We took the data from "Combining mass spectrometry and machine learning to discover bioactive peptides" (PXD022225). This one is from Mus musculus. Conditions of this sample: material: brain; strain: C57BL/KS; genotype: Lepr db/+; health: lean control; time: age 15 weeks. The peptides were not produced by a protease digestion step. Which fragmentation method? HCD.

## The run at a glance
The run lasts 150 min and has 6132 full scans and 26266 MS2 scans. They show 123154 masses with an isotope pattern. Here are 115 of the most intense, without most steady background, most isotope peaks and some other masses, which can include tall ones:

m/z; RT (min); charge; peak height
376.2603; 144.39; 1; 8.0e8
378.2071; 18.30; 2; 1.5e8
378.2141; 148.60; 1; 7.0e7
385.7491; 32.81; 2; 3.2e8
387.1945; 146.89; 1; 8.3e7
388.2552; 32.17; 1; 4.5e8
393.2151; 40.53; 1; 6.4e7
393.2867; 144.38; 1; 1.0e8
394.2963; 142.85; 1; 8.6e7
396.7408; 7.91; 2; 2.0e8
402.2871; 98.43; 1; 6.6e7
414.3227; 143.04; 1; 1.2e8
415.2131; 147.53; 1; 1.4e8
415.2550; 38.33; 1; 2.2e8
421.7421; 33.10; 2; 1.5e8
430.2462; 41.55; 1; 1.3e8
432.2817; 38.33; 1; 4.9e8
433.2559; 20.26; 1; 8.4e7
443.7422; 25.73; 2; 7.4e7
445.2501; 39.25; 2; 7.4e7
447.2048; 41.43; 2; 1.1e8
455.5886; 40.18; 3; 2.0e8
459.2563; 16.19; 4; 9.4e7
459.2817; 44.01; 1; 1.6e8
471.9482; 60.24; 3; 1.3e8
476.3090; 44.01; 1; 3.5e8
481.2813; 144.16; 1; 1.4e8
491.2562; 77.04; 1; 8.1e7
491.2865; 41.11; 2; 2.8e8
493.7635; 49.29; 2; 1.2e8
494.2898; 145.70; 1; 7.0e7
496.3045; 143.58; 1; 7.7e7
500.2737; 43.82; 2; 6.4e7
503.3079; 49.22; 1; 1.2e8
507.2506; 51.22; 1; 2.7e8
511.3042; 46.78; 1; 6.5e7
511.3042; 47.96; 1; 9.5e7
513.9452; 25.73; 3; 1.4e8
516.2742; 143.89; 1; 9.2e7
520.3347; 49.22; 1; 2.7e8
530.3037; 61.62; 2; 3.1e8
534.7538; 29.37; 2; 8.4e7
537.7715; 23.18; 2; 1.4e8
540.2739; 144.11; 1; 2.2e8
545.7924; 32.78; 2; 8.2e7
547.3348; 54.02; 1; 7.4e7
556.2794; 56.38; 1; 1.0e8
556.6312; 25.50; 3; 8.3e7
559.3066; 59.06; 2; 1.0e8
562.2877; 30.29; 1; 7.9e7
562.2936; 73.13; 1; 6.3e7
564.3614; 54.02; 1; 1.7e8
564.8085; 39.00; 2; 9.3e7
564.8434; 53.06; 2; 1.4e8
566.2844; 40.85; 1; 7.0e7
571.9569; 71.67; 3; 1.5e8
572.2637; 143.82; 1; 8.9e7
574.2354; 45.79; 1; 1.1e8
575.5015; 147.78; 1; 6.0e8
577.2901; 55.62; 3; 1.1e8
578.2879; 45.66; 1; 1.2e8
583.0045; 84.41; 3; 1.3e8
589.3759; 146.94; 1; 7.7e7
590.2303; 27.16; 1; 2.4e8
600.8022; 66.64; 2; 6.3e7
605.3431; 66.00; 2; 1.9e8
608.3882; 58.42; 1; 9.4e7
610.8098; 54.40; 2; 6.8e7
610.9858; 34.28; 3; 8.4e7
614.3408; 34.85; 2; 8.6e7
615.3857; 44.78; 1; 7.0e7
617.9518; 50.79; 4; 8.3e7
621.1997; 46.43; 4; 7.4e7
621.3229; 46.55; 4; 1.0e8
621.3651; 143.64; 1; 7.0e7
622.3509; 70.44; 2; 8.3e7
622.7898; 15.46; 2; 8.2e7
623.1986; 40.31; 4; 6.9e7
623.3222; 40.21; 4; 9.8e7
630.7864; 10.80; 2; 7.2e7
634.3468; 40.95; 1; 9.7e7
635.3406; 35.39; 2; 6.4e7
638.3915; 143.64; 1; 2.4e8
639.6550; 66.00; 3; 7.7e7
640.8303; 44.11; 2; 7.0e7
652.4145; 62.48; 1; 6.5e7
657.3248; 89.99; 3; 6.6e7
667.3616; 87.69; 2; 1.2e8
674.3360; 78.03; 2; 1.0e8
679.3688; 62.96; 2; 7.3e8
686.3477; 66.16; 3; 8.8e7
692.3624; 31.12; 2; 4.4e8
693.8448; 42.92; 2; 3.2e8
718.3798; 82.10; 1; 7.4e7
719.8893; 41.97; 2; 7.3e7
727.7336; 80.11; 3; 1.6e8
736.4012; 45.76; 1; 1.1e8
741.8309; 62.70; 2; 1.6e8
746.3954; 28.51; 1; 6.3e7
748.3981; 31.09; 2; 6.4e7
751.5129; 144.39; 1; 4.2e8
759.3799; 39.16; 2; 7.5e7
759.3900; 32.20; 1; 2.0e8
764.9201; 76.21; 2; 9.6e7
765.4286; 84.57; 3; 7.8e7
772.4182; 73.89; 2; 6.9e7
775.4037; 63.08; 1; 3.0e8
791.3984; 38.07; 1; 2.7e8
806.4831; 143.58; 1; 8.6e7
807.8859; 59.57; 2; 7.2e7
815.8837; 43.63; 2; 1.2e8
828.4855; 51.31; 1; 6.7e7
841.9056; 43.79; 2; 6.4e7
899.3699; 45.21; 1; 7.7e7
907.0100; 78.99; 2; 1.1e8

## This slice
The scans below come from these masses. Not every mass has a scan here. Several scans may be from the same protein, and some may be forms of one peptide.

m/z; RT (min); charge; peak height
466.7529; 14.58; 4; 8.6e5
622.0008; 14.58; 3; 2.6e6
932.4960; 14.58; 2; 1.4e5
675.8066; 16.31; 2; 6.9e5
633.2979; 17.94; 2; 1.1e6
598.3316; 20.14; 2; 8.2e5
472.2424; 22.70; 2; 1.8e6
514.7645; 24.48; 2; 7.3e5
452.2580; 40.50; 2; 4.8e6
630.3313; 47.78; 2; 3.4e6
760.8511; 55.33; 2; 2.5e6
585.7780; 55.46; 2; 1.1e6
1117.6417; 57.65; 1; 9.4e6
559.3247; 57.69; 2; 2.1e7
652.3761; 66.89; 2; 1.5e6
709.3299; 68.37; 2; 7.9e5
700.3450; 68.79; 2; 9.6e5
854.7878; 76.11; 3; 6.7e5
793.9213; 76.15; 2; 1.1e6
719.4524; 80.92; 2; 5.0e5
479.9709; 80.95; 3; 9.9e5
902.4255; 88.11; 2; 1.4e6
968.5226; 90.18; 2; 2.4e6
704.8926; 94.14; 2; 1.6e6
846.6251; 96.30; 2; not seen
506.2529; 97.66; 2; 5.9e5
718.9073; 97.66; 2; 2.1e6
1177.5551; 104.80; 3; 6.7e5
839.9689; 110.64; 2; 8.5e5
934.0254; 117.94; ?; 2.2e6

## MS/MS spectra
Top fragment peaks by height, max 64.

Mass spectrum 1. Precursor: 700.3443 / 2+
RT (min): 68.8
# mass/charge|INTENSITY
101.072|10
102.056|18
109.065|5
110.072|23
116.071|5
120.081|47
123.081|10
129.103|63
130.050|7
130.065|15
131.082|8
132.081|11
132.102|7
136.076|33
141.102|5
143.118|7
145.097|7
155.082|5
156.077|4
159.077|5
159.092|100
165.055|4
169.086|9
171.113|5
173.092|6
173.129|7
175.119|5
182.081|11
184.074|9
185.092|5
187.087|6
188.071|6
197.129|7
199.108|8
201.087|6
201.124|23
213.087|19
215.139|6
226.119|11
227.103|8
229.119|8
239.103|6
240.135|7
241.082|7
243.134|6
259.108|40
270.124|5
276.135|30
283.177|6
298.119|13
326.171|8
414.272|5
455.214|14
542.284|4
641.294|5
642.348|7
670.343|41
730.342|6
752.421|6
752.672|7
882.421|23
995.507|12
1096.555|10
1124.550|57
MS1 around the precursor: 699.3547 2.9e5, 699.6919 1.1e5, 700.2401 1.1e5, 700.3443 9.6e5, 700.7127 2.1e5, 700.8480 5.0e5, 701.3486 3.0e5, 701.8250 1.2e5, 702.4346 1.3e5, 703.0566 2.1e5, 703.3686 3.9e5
Peak identities: 159.092 = imm W, 1124.550 = b9+, 670.343 = b5+, 276.135 = y2+, 882.421 = b7+, 102.056 = imm E, 455.214 = internal PDIE, 995.507 = b8+, 1096.555 = a9+, 101.072 = imm Q, 326.171 = internal PDI, 642.348 = a5+, 730.342 = y6+, 641.294 = internal PDIEW, 542.284 = b4+
Best candidate: ARQWQPDIEWA
Reliability: 0.95

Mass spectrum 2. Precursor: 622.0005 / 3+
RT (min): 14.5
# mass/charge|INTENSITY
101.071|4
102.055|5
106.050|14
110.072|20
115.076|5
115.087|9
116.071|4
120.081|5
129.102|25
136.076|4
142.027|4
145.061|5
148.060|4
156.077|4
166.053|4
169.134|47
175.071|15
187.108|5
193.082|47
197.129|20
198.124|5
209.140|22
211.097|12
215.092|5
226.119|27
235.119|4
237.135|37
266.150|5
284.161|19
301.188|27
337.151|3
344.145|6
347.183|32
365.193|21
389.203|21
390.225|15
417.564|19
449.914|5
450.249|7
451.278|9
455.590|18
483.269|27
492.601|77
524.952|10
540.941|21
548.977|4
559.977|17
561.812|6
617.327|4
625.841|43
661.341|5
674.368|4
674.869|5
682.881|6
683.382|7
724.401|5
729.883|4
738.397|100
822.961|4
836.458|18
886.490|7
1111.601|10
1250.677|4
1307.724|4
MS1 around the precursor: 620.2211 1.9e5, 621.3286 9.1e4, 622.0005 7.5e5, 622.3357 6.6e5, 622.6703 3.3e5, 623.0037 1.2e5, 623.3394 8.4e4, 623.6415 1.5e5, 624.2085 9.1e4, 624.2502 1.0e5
Peak identities: 738.397 = b13++, 193.082 = y2+, 169.134 = internal PV-CO, 625.841 = b11++, 237.135 = b2+, 347.183 = b3-H2O+, 226.119 = internal QP, 209.140 = a2+, 365.193 = b3+, 389.203 = y4+, 197.129 = internal PV, 110.072 = imm H, 284.161 = internal PVS, 836.458 = b15++, 175.071 = y2-H2O+, 106.050 = y1+, 886.490 = b8+, 561.812 = b10++, 674.869 = b12++ isotope, 198.124 = internal QP-CO, 661.341 = b6+, 266.150 = internal PVS-H2O, 187.108 = internal VS, 617.327 = b11-NH3++, 235.119 = internal PH, 674.368 = b12++, 101.071 = imm Q, 1250.677 = b11+, 729.883 = b13-NH3++
Best candidate: HVQPQAKPHVQPQPVSS
Reliability: 0.99

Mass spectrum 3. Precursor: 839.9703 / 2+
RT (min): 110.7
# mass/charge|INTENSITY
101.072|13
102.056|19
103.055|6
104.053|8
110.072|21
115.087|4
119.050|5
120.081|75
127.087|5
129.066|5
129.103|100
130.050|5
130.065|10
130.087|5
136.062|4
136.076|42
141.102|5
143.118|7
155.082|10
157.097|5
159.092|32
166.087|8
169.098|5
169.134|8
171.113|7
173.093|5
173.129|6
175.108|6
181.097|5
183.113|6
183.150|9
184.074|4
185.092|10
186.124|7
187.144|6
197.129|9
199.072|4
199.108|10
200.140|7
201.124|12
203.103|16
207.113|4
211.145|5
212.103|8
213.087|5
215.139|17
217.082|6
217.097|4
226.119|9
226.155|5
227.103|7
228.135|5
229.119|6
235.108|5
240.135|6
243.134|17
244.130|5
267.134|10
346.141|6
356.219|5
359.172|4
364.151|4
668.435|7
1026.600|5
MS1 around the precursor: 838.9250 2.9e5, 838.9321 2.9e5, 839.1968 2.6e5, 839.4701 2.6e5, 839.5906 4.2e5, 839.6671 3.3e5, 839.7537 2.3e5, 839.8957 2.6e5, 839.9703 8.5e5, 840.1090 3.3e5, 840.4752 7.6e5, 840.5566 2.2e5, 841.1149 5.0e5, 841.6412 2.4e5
Peak identities: 120.081 = imm F, 159.092 = imm W, 102.056 = a1+, 243.134 = b2+, 215.139 = a2+, 267.134 = y2+, 166.087 = y1+, 668.435 = b6+, 1026.600 = b9+, 356.219 = b3+, 359.172 = internal PNF
Best candidate: ELIAKIPNFWVTTF
Reliability: 0.90

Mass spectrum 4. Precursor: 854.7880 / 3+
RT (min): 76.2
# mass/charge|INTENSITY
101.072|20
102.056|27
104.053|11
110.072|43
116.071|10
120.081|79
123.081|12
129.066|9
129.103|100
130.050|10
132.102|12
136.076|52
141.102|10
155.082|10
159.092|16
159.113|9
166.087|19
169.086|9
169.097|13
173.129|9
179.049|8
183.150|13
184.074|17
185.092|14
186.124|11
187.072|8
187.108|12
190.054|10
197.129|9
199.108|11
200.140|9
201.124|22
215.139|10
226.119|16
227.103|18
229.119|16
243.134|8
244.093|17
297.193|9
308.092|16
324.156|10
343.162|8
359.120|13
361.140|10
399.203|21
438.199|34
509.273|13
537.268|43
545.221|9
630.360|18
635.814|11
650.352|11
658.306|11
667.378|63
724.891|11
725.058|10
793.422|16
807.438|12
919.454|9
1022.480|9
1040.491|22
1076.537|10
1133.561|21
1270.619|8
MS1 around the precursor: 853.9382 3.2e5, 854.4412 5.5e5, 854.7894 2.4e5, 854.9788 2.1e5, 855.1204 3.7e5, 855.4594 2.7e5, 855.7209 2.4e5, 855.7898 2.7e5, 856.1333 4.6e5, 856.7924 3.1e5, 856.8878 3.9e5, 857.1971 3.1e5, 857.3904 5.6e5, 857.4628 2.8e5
Peak identities: 136.076 = imm Y, 110.072 = imm H, 102.056 = imm E, 1133.561 = y10+, 793.422 = y22+++, 185.092 = b2+, 807.438 = y6+, 635.814 = y11++, 1076.537 = y9+, 1270.619 = y11+
Best candidate: [+42.0106]-AAPAKGENLSLVVHGPGDIRLENY
Reliability: 0.60
Runners-up: something unlisted, probability 0.40

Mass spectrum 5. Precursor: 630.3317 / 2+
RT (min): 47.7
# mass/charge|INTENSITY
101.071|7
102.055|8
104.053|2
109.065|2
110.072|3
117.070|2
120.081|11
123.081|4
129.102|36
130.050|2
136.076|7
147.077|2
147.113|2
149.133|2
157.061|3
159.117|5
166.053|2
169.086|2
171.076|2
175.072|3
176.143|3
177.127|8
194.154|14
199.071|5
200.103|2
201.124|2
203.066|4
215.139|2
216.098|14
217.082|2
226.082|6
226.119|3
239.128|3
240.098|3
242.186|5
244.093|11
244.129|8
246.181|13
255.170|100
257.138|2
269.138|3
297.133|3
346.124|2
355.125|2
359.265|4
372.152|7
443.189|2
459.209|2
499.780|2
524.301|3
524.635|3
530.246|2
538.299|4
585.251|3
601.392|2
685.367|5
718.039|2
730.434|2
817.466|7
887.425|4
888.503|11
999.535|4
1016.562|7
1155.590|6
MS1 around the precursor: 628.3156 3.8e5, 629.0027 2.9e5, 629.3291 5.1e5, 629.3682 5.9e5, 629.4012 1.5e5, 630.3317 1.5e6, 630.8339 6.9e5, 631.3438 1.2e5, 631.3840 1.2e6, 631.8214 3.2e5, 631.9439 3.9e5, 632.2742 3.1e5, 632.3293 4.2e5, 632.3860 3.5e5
Peak identities: 216.098 = a2+, 246.181 = y2+, 244.093 = b2+, 888.503 = y8+, 102.055 = imm E, 817.466 = y7+, 1016.562 = y9+, 101.071 = imm Q, 372.152 = b3+, 226.082 = b2-H2O+, 359.265 = y3+, 999.535 = y9-NH3+, 443.189 = b4+, 601.392 = y5+, 730.434 = y6+, 355.125 = b3-NH3+, 346.124 = internal SEE, 499.780 = y9-H2O++, 459.209 = internal SEEI
Best candidate: NEQASEEILKV
Reliability: 0.99

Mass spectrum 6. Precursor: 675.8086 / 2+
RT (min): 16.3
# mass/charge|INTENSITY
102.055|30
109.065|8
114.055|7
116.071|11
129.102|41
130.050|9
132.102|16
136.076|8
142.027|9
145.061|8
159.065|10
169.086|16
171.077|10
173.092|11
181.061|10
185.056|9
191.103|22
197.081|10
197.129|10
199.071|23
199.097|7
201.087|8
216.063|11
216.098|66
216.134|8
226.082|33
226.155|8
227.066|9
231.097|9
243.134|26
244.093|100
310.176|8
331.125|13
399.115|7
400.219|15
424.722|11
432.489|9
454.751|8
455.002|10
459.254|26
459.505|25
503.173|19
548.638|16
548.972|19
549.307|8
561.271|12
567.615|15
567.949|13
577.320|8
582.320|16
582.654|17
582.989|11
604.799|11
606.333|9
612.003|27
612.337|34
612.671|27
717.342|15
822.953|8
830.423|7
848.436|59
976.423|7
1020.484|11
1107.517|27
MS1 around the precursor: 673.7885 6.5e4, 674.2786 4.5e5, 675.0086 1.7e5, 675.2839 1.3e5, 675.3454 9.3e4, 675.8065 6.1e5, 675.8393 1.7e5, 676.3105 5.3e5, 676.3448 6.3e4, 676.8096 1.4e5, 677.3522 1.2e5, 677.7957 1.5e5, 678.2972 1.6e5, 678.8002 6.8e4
Peak identities: 244.093 = b2+, 216.098 = a2+, 848.436 = y8+, 226.082 = b2-H2O+, 102.055 = imm E, 1107.517 = y11+, 243.134 = y2-H2O+, 503.173 = b5+, 132.102 = y1+, 400.219 = internal PSSK, 331.125 = b3+, 424.722 = y8++, 1020.484 = y10+, 227.066 = b2-NH3+, 577.320 = y5+, 830.423 = y8-H2O+
Best candidate: NESGDPSSKSTEI
Reliability: 0.90

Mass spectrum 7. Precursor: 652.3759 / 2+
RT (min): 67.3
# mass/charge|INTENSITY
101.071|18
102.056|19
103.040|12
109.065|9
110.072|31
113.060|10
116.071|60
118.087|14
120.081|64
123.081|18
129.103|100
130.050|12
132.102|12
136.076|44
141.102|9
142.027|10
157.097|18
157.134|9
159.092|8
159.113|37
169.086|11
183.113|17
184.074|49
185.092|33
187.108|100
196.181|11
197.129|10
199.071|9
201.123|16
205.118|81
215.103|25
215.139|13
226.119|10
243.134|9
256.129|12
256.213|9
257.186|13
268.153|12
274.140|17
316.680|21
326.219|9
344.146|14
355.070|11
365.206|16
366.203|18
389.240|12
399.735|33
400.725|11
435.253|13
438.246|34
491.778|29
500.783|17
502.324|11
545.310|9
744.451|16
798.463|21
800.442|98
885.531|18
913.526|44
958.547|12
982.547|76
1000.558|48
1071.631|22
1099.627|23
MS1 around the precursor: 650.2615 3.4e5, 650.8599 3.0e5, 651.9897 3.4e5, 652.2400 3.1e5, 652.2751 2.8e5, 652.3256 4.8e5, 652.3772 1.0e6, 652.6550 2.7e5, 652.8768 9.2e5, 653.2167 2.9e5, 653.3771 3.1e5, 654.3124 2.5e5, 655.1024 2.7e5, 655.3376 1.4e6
Peak identities: 187.108 = y2-H2O+, 800.442 = b8+, 205.118 = y2+, 982.547 = b10-H2O+, 1000.558 = b10+, 913.526 = b9+, 438.246 = b4+, 185.092 = b2+, 491.778 = b10-H2O++, 1099.627 = b11+, 1071.631 = a11+, 316.680 = b6++, 157.097 = a2+, 885.531 = a9+, 274.140 = internal SVS, 500.783 = b10++, 183.113 = internal IS-H2O, 201.123 = internal IS, 365.206 = b7++, 118.087 = y1+, 256.129 = internal SVS-H2O, 400.725 = b8++
Best candidate: [+42.0106]-AAPRPPPAISVSV
Reliability: 0.99

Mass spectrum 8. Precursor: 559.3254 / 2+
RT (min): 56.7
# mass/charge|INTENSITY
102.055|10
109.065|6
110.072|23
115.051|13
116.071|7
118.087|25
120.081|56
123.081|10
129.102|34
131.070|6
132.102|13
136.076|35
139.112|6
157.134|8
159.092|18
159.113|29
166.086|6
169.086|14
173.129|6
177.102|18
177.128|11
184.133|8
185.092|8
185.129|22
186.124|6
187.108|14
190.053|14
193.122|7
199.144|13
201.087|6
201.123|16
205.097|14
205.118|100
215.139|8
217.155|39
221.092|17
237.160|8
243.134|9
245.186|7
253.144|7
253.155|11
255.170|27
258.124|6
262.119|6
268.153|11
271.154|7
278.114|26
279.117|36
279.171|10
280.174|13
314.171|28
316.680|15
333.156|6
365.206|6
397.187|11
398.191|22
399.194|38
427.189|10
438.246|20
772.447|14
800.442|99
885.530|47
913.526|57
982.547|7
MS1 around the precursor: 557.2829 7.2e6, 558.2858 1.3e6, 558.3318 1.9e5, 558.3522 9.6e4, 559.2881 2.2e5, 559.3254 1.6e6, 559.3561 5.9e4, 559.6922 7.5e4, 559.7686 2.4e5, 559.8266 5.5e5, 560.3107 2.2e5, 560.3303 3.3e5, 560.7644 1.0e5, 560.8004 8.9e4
Compared with scan 7, this peptide measures about 186.10 Da lighter. Shared peaks include scan 7's b2+, b4+, b6++, b7++, b8+, b9+, y1+ and y2+.
Peak identities: 205.118 = y2+, 800.442 = b8+, 913.526 = b9+, 885.530 = a9+, 118.087 = y1+, 438.246 = b4+, 316.680 = b6++, 187.108 = y2-H2O+, 772.447 = a8+, 268.153 = b5++, 185.092 = b2+, 982.547 = b10-H2O+, 365.206 = b7++
Best candidate: [+42.0106]-AAPRPPPAISV
Reliability: 0.99

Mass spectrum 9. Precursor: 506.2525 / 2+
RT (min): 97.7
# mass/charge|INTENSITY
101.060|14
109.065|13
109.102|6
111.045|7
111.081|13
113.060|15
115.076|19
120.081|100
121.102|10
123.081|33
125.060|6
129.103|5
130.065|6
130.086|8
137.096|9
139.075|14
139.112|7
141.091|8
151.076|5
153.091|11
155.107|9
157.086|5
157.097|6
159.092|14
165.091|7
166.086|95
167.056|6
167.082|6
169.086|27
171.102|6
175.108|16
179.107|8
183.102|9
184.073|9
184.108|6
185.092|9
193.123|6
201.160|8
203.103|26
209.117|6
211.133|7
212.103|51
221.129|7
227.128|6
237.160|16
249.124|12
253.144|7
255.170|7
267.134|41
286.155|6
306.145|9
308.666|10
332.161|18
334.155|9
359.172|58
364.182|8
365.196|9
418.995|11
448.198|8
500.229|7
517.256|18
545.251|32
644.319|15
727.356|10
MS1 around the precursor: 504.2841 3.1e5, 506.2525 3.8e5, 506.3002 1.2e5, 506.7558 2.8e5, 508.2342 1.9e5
Against scan 3, this peptide measures about 667.44 Da lighter. Shared peaks include scan 3's y1+ and y2+. Moved by the same mass: scan 3's b9+ to 359.172 (b3+ here).
Peak identities: 120.081 = imm F, 166.086 = y1+, 359.172 = b3+, 212.103 = b2+, 267.134 = y2+, 545.251 = b4+, 203.103 = internal TT, 517.256 = a4+, 175.108 = internal TT-CO, 644.319 = b5+, 159.092 = imm W, 249.124 = y2-H2O+, 727.356 = b6-H2O+, 185.092 = internal TT-H2O, 334.155 = internal FW, 448.198 = internal NFW, 184.108 = a2+, 286.155 = internal WV
Best candidate: PNFWVTTF
Reliability: 0.99

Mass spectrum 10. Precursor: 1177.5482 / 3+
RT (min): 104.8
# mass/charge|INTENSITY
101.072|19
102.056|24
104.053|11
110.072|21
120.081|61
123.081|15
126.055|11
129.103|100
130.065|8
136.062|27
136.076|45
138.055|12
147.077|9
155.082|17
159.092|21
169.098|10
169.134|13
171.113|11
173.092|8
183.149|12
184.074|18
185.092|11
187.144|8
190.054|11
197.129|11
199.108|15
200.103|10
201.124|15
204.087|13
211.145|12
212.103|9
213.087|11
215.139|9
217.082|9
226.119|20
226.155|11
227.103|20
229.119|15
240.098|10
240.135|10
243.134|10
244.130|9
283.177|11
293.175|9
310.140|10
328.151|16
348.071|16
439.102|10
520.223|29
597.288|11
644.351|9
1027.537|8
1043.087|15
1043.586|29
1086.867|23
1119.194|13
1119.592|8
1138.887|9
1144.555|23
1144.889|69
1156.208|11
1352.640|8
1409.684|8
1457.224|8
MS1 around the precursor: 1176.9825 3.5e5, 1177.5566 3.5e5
Peak identities: none made
Best candidate: unidentified

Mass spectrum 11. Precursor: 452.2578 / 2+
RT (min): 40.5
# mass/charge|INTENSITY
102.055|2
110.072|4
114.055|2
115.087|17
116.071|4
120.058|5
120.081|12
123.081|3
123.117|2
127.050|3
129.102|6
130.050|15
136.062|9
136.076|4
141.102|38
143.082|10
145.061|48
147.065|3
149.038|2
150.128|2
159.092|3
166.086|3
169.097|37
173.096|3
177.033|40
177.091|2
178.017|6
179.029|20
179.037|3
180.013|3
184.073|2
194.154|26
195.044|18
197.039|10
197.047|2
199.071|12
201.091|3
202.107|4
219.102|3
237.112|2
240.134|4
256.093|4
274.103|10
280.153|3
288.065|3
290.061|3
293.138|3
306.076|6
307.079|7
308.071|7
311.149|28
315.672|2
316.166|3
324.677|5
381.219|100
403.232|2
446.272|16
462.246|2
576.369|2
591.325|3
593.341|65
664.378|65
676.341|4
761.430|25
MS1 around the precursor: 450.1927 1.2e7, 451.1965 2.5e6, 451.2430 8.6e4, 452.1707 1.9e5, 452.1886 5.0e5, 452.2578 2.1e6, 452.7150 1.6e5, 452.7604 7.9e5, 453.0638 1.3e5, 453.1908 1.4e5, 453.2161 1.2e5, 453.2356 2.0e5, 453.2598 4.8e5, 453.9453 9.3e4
Peak identities: 381.219 = y7++, 664.378 = y6+, 593.341 = y5+, 141.102 = internal AP-CO, 169.097 = internal AP, 761.430 = y7+, 115.087 = a2+, 446.272 = y4+, 120.081 = imm F, 143.082 = b2+, 240.134 = b3+, 316.166 = internal PAF, 462.246 = internal AFSR
Best candidate: AAPAFSRAL
Reliability: 0.99

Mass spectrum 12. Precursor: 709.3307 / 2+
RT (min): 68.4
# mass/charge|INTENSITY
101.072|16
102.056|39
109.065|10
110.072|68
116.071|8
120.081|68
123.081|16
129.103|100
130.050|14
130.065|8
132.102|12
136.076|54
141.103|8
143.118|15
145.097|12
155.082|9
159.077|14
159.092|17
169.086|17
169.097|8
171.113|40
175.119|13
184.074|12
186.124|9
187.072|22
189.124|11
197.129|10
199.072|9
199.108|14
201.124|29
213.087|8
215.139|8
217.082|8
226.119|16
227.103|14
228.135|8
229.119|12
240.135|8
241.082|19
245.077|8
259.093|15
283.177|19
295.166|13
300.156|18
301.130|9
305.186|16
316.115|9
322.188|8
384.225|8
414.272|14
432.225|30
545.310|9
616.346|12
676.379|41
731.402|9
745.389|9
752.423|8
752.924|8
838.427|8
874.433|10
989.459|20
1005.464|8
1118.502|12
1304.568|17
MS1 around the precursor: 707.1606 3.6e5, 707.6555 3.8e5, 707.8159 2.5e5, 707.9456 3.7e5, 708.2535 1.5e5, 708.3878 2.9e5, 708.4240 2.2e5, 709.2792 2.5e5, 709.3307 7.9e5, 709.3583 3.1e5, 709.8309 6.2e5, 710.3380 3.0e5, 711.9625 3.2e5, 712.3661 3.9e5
Peak identities: 110.072 = imm H, 136.076 = imm Y, 171.113 = b2+, 102.056 = imm E, 432.225 = y3+, 989.459 = y8+, 300.156 = b3+, 1304.568 = y11+, 143.118 = a2+, 295.166 = y2+, 1118.502 = y9+, 132.102 = y1+, 616.346 = y5+, 874.433 = y7+, 745.389 = y6+, 316.115 = internal GEE, 545.310 = y4+, 322.188 = internal ALH
Best candidate: LGEEDEEALHYL
Reliability: 0.99

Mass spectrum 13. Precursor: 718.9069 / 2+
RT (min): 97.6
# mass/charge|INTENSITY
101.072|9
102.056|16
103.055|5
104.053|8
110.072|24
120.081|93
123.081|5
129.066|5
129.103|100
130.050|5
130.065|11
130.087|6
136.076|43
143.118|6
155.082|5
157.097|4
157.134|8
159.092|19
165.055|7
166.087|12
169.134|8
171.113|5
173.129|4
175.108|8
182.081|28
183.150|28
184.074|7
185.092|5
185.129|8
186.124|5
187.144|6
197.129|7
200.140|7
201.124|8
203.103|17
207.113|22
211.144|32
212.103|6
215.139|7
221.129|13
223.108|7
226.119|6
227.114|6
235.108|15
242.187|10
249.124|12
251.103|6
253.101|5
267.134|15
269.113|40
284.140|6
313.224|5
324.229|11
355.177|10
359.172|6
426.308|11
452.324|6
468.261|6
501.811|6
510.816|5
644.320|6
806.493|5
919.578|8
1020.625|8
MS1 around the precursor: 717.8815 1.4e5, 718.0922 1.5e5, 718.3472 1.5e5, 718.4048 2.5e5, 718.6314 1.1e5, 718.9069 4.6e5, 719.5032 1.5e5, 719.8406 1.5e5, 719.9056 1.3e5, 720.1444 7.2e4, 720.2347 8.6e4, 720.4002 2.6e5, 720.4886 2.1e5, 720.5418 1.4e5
Relative to scan 3, this peptide measures about 242.13 Da lighter. The peaks in common include scan 3's y1+ and y2+. Shifted by that mass: that scan's b6+ to 426.308 (b4+ here).
Peak identities: 120.081 = imm F, 159.092 = imm W, 267.134 = y2+, 249.124 = y2-H2O+, 166.087 = y1+, 426.308 = b4+, 185.129 = b2+, 157.134 = a2+, 644.320 = internal PNFWV, 359.172 = internal PNF, 313.224 = b3+
Best candidate: IAKIPNFWVTTF
Reliability: 0.90

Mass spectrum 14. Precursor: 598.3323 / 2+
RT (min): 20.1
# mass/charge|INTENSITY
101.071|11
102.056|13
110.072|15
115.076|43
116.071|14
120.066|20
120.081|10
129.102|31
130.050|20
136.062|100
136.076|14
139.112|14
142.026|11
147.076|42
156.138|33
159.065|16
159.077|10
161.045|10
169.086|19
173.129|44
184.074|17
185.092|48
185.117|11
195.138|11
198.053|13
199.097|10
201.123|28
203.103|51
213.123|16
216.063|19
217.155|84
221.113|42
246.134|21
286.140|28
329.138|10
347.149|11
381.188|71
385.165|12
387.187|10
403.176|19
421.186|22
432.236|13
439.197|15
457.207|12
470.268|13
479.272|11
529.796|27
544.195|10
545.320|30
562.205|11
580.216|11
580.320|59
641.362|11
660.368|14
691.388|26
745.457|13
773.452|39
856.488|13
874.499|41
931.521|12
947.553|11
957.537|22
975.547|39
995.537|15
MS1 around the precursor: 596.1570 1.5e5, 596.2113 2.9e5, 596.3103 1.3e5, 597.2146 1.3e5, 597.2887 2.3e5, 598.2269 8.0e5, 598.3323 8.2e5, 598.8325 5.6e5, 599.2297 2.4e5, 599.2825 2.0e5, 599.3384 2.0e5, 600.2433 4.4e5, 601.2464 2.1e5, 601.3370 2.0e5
Peak identities: 203.103 = y2-H2O+, 173.129 = a2+, 221.113 = y2+, 874.499 = b8+, 975.547 = b9+, 773.452 = b7+, 201.123 = b2+, 529.796 = b10-H2O++, 957.537 = b9-H2O+, 120.066 = y1+, 995.537 = y9+, 660.368 = b6+, 856.488 = b8-H2O+, 102.056 = y1-H2O+, 745.457 = a7+, 479.272 = b9-H2O++, 947.553 = a9+
Best candidate: TVTRTTITTTT
Reliability: 0.99

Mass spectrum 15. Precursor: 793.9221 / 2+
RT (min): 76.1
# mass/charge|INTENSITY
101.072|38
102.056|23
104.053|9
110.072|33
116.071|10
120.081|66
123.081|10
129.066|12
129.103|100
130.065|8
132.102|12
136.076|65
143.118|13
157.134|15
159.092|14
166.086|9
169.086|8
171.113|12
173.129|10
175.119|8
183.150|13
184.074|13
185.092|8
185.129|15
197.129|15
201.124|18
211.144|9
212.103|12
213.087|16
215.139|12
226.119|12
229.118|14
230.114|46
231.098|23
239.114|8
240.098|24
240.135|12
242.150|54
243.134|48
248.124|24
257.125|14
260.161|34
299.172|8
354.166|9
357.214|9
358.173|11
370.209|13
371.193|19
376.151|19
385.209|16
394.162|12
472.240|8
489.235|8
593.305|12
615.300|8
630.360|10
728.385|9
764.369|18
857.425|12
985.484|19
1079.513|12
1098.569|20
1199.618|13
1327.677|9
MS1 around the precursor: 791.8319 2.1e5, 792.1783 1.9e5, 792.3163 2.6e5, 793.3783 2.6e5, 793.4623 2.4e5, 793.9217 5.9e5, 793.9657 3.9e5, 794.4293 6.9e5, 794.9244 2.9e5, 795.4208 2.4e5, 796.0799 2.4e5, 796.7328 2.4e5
Peak identities: 242.150 = y2-H2O+, 243.134 = y2-NH3+, 101.072 = imm Q, 260.161 = y2+, 102.056 = imm E, 1098.569 = b9+, 371.193 = y3-NH3+, 985.484 = b8+, 1199.618 = b10+, 370.209 = y3-H2O+, 132.102 = y1+, 857.425 = b7+, 240.135 = b2-H2O+, 357.214 = b3+, 1327.677 = b11+, 728.385 = b6+, 615.300 = b5+, 472.240 = y4-NH3+
Best candidate: KEVEELEQLTQQL
Reliability: 0.99

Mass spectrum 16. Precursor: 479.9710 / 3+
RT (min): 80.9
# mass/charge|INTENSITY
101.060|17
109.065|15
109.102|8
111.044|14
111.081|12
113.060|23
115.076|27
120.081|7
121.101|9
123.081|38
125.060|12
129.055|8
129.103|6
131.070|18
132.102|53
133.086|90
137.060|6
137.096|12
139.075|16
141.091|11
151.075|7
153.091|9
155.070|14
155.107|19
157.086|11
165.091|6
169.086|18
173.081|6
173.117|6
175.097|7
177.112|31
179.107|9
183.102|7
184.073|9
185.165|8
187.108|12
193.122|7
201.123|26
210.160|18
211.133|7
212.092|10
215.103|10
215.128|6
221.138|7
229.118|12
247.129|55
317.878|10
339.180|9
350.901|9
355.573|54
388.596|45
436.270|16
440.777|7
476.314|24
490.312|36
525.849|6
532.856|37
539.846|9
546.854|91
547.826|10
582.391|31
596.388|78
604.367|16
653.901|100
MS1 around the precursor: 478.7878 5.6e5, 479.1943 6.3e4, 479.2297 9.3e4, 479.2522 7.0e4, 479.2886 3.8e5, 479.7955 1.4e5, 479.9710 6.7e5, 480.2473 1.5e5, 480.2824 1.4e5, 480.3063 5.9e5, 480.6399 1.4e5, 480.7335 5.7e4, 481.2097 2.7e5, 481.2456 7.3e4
Peak identities: 653.901 = b12++, 546.854 = b10++, 596.388 = b11++, 247.129 = y2+, 132.102 = y1+, 490.312 = b9++, 229.118 = y2-H2O+, 440.777 = b8++
Best candidate: [+42.0106]-AARRALKAVLVDL
Reliability: 0.90

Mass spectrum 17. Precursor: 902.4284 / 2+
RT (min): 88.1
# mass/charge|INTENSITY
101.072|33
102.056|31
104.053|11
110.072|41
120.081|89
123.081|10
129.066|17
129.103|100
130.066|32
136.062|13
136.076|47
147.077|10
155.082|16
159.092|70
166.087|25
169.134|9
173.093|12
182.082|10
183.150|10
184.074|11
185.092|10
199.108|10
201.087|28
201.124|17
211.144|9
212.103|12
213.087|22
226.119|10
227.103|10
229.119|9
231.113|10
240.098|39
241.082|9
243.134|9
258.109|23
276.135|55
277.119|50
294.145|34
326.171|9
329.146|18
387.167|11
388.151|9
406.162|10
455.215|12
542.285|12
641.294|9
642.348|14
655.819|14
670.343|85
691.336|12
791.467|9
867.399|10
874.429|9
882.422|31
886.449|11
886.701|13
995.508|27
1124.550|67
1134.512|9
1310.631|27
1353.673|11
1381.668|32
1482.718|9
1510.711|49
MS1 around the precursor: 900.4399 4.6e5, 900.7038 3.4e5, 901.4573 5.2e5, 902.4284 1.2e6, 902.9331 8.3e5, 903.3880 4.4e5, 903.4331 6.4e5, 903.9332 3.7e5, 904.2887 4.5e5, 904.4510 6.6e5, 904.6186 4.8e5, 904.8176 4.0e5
Relative to scan 1, the neutral mass is about 404.17 Da heavier. Shared peaks include that scan's b4+, b5+, b7+, b8+ and b9+. Moved by the same mass: scan 1's y6+ to 1134.512 (y9+ here).
Peak identities: 120.081 = imm F, 670.343 = b5+, 159.092 = imm W, 1124.550 = b9+, 276.135 = y2-H2O+, 277.119 = y2-NH3+, 1510.711 = b12+, 240.098 = internal EQ-H2O, 294.145 = y2+, 101.072 = imm Q, 1381.668 = b11+, 102.056 = imm E, 882.422 = b7+, 201.087 = internal AE, 995.508 = b8+, 1310.631 = b10+, 166.087 = y1+, 258.109 = internal EQ, 213.087 = internal PD, 329.146 = internal AEQ, 201.124 = internal DI-CO, 642.348 = a5+, 655.819 = b10++, 455.215 = internal PDIE, 691.336 = b11++, 542.285 = b4+, 173.093 = internal AE-CO, 1353.673 = a11+, 387.167 = internal EWA, 185.092 = internal PD-CO, 226.119 = internal QP, 406.162 = y3-NH3+, 326.171 = internal PDI, 1134.512 = y9+, 243.134 = internal IE, 229.119 = internal DI, 1482.718 = a12+, 641.294 = internal PDIEW
Best candidate: ARQWQPDIEWAEQF
Reliability: 0.99

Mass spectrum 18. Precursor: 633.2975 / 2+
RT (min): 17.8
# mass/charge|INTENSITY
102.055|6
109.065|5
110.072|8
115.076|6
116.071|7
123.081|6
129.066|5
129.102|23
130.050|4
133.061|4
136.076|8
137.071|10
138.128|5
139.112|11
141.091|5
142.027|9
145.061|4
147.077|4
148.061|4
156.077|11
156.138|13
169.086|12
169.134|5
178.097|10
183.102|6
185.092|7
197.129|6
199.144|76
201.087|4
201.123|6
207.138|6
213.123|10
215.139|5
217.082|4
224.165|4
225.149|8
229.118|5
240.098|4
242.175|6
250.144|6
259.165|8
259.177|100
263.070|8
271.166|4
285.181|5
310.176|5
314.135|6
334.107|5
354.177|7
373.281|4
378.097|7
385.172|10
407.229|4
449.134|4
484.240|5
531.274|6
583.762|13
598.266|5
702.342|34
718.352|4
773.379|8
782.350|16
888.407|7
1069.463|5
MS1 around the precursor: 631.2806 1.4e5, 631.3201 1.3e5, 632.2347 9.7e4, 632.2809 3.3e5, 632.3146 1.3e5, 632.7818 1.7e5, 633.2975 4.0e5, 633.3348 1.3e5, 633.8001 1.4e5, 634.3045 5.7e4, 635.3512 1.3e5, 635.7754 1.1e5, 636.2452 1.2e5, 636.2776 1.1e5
Peak identities: 782.350 = y7+, 583.762 = y11++, 156.077 = y1+, 110.072 = imm H, 354.177 = y3+, 197.129 = b2+, 102.055 = imm E, 169.134 = a2+, 598.266 = y5+, 1069.463 = y10+, 484.240 = b5+, 718.352 = y7-CH4SO+
Best candidate: VPSEAPSPM[+15.9949]PTH
Reliability: 0.90

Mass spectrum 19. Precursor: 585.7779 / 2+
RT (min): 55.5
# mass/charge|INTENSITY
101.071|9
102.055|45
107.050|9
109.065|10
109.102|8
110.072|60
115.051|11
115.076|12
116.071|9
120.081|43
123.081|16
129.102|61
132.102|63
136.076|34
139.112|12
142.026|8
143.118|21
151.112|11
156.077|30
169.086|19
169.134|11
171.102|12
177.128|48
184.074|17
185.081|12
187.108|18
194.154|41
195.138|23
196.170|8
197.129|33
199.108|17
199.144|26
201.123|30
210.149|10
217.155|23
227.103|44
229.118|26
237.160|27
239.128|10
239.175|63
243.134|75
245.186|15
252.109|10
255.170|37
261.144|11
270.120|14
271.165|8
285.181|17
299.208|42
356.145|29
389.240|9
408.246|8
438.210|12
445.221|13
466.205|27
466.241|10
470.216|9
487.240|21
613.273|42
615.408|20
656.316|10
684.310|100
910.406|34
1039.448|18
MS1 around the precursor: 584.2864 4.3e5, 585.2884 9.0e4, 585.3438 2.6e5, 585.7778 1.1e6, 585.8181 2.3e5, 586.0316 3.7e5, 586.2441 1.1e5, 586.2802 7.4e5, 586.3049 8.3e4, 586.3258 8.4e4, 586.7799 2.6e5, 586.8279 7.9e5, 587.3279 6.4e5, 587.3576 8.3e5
Peak identities: 684.310 = b6+, 243.134 = y2-H2O+, 132.102 = y1+, 110.072 = imm H, 102.055 = imm E, 120.081 = imm F, 613.273 = b5+, 910.406 = b8+, 356.145 = internal PEE, 466.205 = b4+, 487.240 = y4+, 187.108 = a2+, 1039.448 = b9+, 438.210 = a4+, 261.144 = y2+, 656.316 = a6+, 470.216 = y8-NH3++
Best candidate: DVNHFAPEEL
Reliability: 0.99

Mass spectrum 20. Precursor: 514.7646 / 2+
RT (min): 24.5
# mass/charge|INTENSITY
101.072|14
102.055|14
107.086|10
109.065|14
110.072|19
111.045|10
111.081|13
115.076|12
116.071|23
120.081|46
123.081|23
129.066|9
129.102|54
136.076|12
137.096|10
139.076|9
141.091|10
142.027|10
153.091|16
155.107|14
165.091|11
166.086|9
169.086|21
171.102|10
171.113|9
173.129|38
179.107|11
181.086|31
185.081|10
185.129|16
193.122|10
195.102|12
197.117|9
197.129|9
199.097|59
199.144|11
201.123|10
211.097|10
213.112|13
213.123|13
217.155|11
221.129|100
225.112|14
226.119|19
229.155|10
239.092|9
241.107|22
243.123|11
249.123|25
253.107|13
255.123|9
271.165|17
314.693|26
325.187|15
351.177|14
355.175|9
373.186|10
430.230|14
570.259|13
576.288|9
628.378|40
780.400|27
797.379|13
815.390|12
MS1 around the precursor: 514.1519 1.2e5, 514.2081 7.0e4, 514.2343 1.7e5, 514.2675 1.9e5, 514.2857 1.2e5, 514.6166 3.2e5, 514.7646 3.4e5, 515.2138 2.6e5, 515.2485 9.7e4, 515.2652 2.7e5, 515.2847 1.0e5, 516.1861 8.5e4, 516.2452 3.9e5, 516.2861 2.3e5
Peak identities: 221.129 = a2+, 120.081 = imm F, 780.400 = y7+, 249.123 = b2+, 110.072 = imm H, 325.187 = internal PQV, 351.177 = internal VNH, 101.072 = imm Q, 430.230 = y4+
Best candidate: TFVNHPQVS
Reliability: 0.75
Runners-up: something unlisted, probability 0.25

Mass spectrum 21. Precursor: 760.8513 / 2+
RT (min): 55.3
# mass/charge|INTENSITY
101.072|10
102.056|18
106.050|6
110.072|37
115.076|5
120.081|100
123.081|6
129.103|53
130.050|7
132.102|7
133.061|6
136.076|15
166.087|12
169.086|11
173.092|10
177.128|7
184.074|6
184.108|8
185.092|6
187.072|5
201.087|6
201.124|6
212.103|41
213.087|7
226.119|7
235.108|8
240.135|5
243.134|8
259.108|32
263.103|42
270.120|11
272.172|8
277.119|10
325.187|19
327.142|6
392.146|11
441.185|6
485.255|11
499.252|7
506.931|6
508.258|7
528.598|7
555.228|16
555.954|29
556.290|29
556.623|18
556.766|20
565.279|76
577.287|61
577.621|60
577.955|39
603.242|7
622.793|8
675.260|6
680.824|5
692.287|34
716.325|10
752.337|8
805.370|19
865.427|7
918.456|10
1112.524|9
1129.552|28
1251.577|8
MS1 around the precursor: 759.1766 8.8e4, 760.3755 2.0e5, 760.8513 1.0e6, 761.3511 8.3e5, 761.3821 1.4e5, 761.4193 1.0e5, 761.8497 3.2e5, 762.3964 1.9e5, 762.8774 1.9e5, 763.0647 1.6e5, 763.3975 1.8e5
Peak identities: 120.081 = imm F, 565.279 = y10++, 263.103 = internal FD, 212.103 = internal PN, 110.072 = imm H, 692.287 = y6+, 259.108 = b2-H2O+, 1129.552 = y10+, 556.766 = y10-NH3++, 325.187 = internal PNL, 805.370 = y7+, 102.056 = a1+, 555.228 = y5+, 270.120 = y2+, 392.146 = b3+, 277.119 = b2+, 716.325 = b6+, 918.456 = y8+, 1112.524 = y10-NH3+, 622.793 = y11++, 235.108 = internal FD-CO, 1251.577 = b11+, 752.337 = parent-NH3++, 184.108 = internal PN-CO, 603.242 = b5+, 130.050 = b1+, 213.087 = internal DP, 675.260 = y6-NH3+, 441.185 = y4+, 327.142 = y3+, 133.061 = y1+, 185.092 = internal DP-CO
Best candidate: [+42.0106]-SFDPNLLHNNGHN
Reliability: 0.99

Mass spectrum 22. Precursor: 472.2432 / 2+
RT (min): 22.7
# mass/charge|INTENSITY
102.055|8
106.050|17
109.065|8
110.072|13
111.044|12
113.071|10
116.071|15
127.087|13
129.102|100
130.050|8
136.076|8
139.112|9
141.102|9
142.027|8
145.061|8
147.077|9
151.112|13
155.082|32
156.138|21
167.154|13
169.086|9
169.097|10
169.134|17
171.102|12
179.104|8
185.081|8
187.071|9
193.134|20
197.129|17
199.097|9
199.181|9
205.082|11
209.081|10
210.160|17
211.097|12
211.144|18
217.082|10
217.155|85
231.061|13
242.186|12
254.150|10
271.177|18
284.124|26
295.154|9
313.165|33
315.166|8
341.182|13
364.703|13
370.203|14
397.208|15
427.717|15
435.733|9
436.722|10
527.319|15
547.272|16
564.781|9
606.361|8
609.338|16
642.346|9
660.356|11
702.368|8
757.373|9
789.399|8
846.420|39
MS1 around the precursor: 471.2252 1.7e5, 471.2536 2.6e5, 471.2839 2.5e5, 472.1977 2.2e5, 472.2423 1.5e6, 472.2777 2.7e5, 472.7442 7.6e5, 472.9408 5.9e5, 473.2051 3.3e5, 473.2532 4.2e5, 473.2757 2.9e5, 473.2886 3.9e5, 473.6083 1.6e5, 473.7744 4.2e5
Peak identities: 846.420 = y8+, 155.082 = b2+, 284.124 = b3+, 547.272 = y5+, 397.208 = b4+, 427.717 = b8++, 370.203 = b7++, 127.087 = a2+, 660.356 = y6+, 205.082 = y2+, 254.150 = b5-H2O++, 187.071 = y2-H2O+, 642.346 = y6-H2O+, 102.055 = imm E, 789.399 = y7+, 606.361 = b6-H2O+
Best candidate: PGEIKVDDA
Reliability: 0.99

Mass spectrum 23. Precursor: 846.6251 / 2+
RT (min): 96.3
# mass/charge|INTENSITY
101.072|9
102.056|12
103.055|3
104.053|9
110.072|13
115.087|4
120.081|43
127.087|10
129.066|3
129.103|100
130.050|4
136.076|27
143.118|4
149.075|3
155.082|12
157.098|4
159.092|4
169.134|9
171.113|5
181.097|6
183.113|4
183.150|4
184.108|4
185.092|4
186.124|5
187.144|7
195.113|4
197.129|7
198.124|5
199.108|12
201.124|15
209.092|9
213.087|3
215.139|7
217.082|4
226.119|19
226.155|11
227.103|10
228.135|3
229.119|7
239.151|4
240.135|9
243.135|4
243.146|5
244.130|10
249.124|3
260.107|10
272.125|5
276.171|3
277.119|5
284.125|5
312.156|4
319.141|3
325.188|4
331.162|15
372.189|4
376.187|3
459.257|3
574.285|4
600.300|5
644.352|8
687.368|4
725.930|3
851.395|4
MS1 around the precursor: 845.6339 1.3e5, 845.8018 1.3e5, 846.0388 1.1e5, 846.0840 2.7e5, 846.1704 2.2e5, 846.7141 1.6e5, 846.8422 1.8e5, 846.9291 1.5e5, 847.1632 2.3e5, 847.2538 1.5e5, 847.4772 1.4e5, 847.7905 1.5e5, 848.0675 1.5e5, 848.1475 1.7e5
Peak identities: none made
Best candidate: no confident match

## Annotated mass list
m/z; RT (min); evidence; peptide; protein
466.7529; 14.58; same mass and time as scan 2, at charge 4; HVQPQAKPHVQPQPVSS; Zyx
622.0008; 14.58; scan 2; HVQPQAKPHVQPQPVSS; Zyx
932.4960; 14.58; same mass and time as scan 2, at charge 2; HVQPQAKPHVQPQPVSS; Zyx
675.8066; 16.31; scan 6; NESGDPSSKSTEI; Set
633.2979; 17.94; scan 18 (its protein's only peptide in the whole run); VPSEAPSPM[+15.9949]PTH; Slc6a17 (rests on one peptide)
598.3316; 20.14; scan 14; TVTRTTITTTT; Myadm
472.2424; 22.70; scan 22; PGEIKVDDA; Ndufs2
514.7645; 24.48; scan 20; TFVNHPQVS (uncertain); Set, if the peptide is right
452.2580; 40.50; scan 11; AAPAFSRAL; Hspb1
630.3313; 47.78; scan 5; NEQASEEILKV; Set
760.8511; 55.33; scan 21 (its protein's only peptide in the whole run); [+42.0106]-SFDPNLLHNNGHN; Csde1 (rests on one peptide)
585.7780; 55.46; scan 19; DVNHFAPEEL; Hspb1
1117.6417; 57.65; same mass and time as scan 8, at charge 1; [+42.0106]-AAPRPPPAISV; Zyx
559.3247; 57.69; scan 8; [+42.0106]-AAPRPPPAISV; Zyx
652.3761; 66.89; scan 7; [+42.0106]-AAPRPPPAISVSV; Zyx
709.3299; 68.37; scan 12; LGEEDEEALHYL; Set
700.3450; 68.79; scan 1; ARQWQPDIEWA; Ndufs2
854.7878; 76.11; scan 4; [+42.0106]-AAPAKGENLSLVVHGPGDIRLENY (uncertain); Sord, if the peptide is right
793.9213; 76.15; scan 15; KEVEELEQLTQQL; Zyx
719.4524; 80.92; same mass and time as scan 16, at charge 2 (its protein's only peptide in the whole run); [+42.0106]-AARRALKAVLVDL; Hdhd2 (rests on one peptide)
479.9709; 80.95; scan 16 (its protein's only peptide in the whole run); [+42.0106]-AARRALKAVLVDL; Hdhd2 (rests on one peptide)
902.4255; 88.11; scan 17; ARQWQPDIEWAEQF; Ndufs2
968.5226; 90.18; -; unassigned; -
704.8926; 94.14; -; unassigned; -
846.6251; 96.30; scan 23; unassigned; -
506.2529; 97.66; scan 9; PNFWVTTF; Set
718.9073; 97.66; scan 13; IAKIPNFWVTTF; Set
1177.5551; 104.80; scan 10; unassigned; -
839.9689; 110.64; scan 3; ELIAKIPNFWVTTF; Set
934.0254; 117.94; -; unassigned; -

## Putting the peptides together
- Scans 1, 17 and 22: 3 peptides of NADH dehydrogenase [ubiquinone] iron-sulfur protein 2, mitochondrial (Ndufs2, Q91WD5). These scans cover residues 34-47 and 353-361 of its 463 residues.
- Scans 2, 7, 8 and 15: 4 peptides of Zyxin (Zyx, Q62523). These scans cover residues 2-14, 222-238 and 346-358 of its 564 residues.
- Scans 3, 5, 6, 9, 12 and 13: 6 peptides of Protein SET (Set, Q9EQU5). These scans cover residues 58-68, 85-98, 108-119 and 158-170 of its 289 residues. Scan 20 may belong here too.
- Scans 11 and 19: 2 peptides of Heat shock protein beta-1 (Hspb1, P14602). These scans cover residues 73-81 and 104-113 of its 209 residues.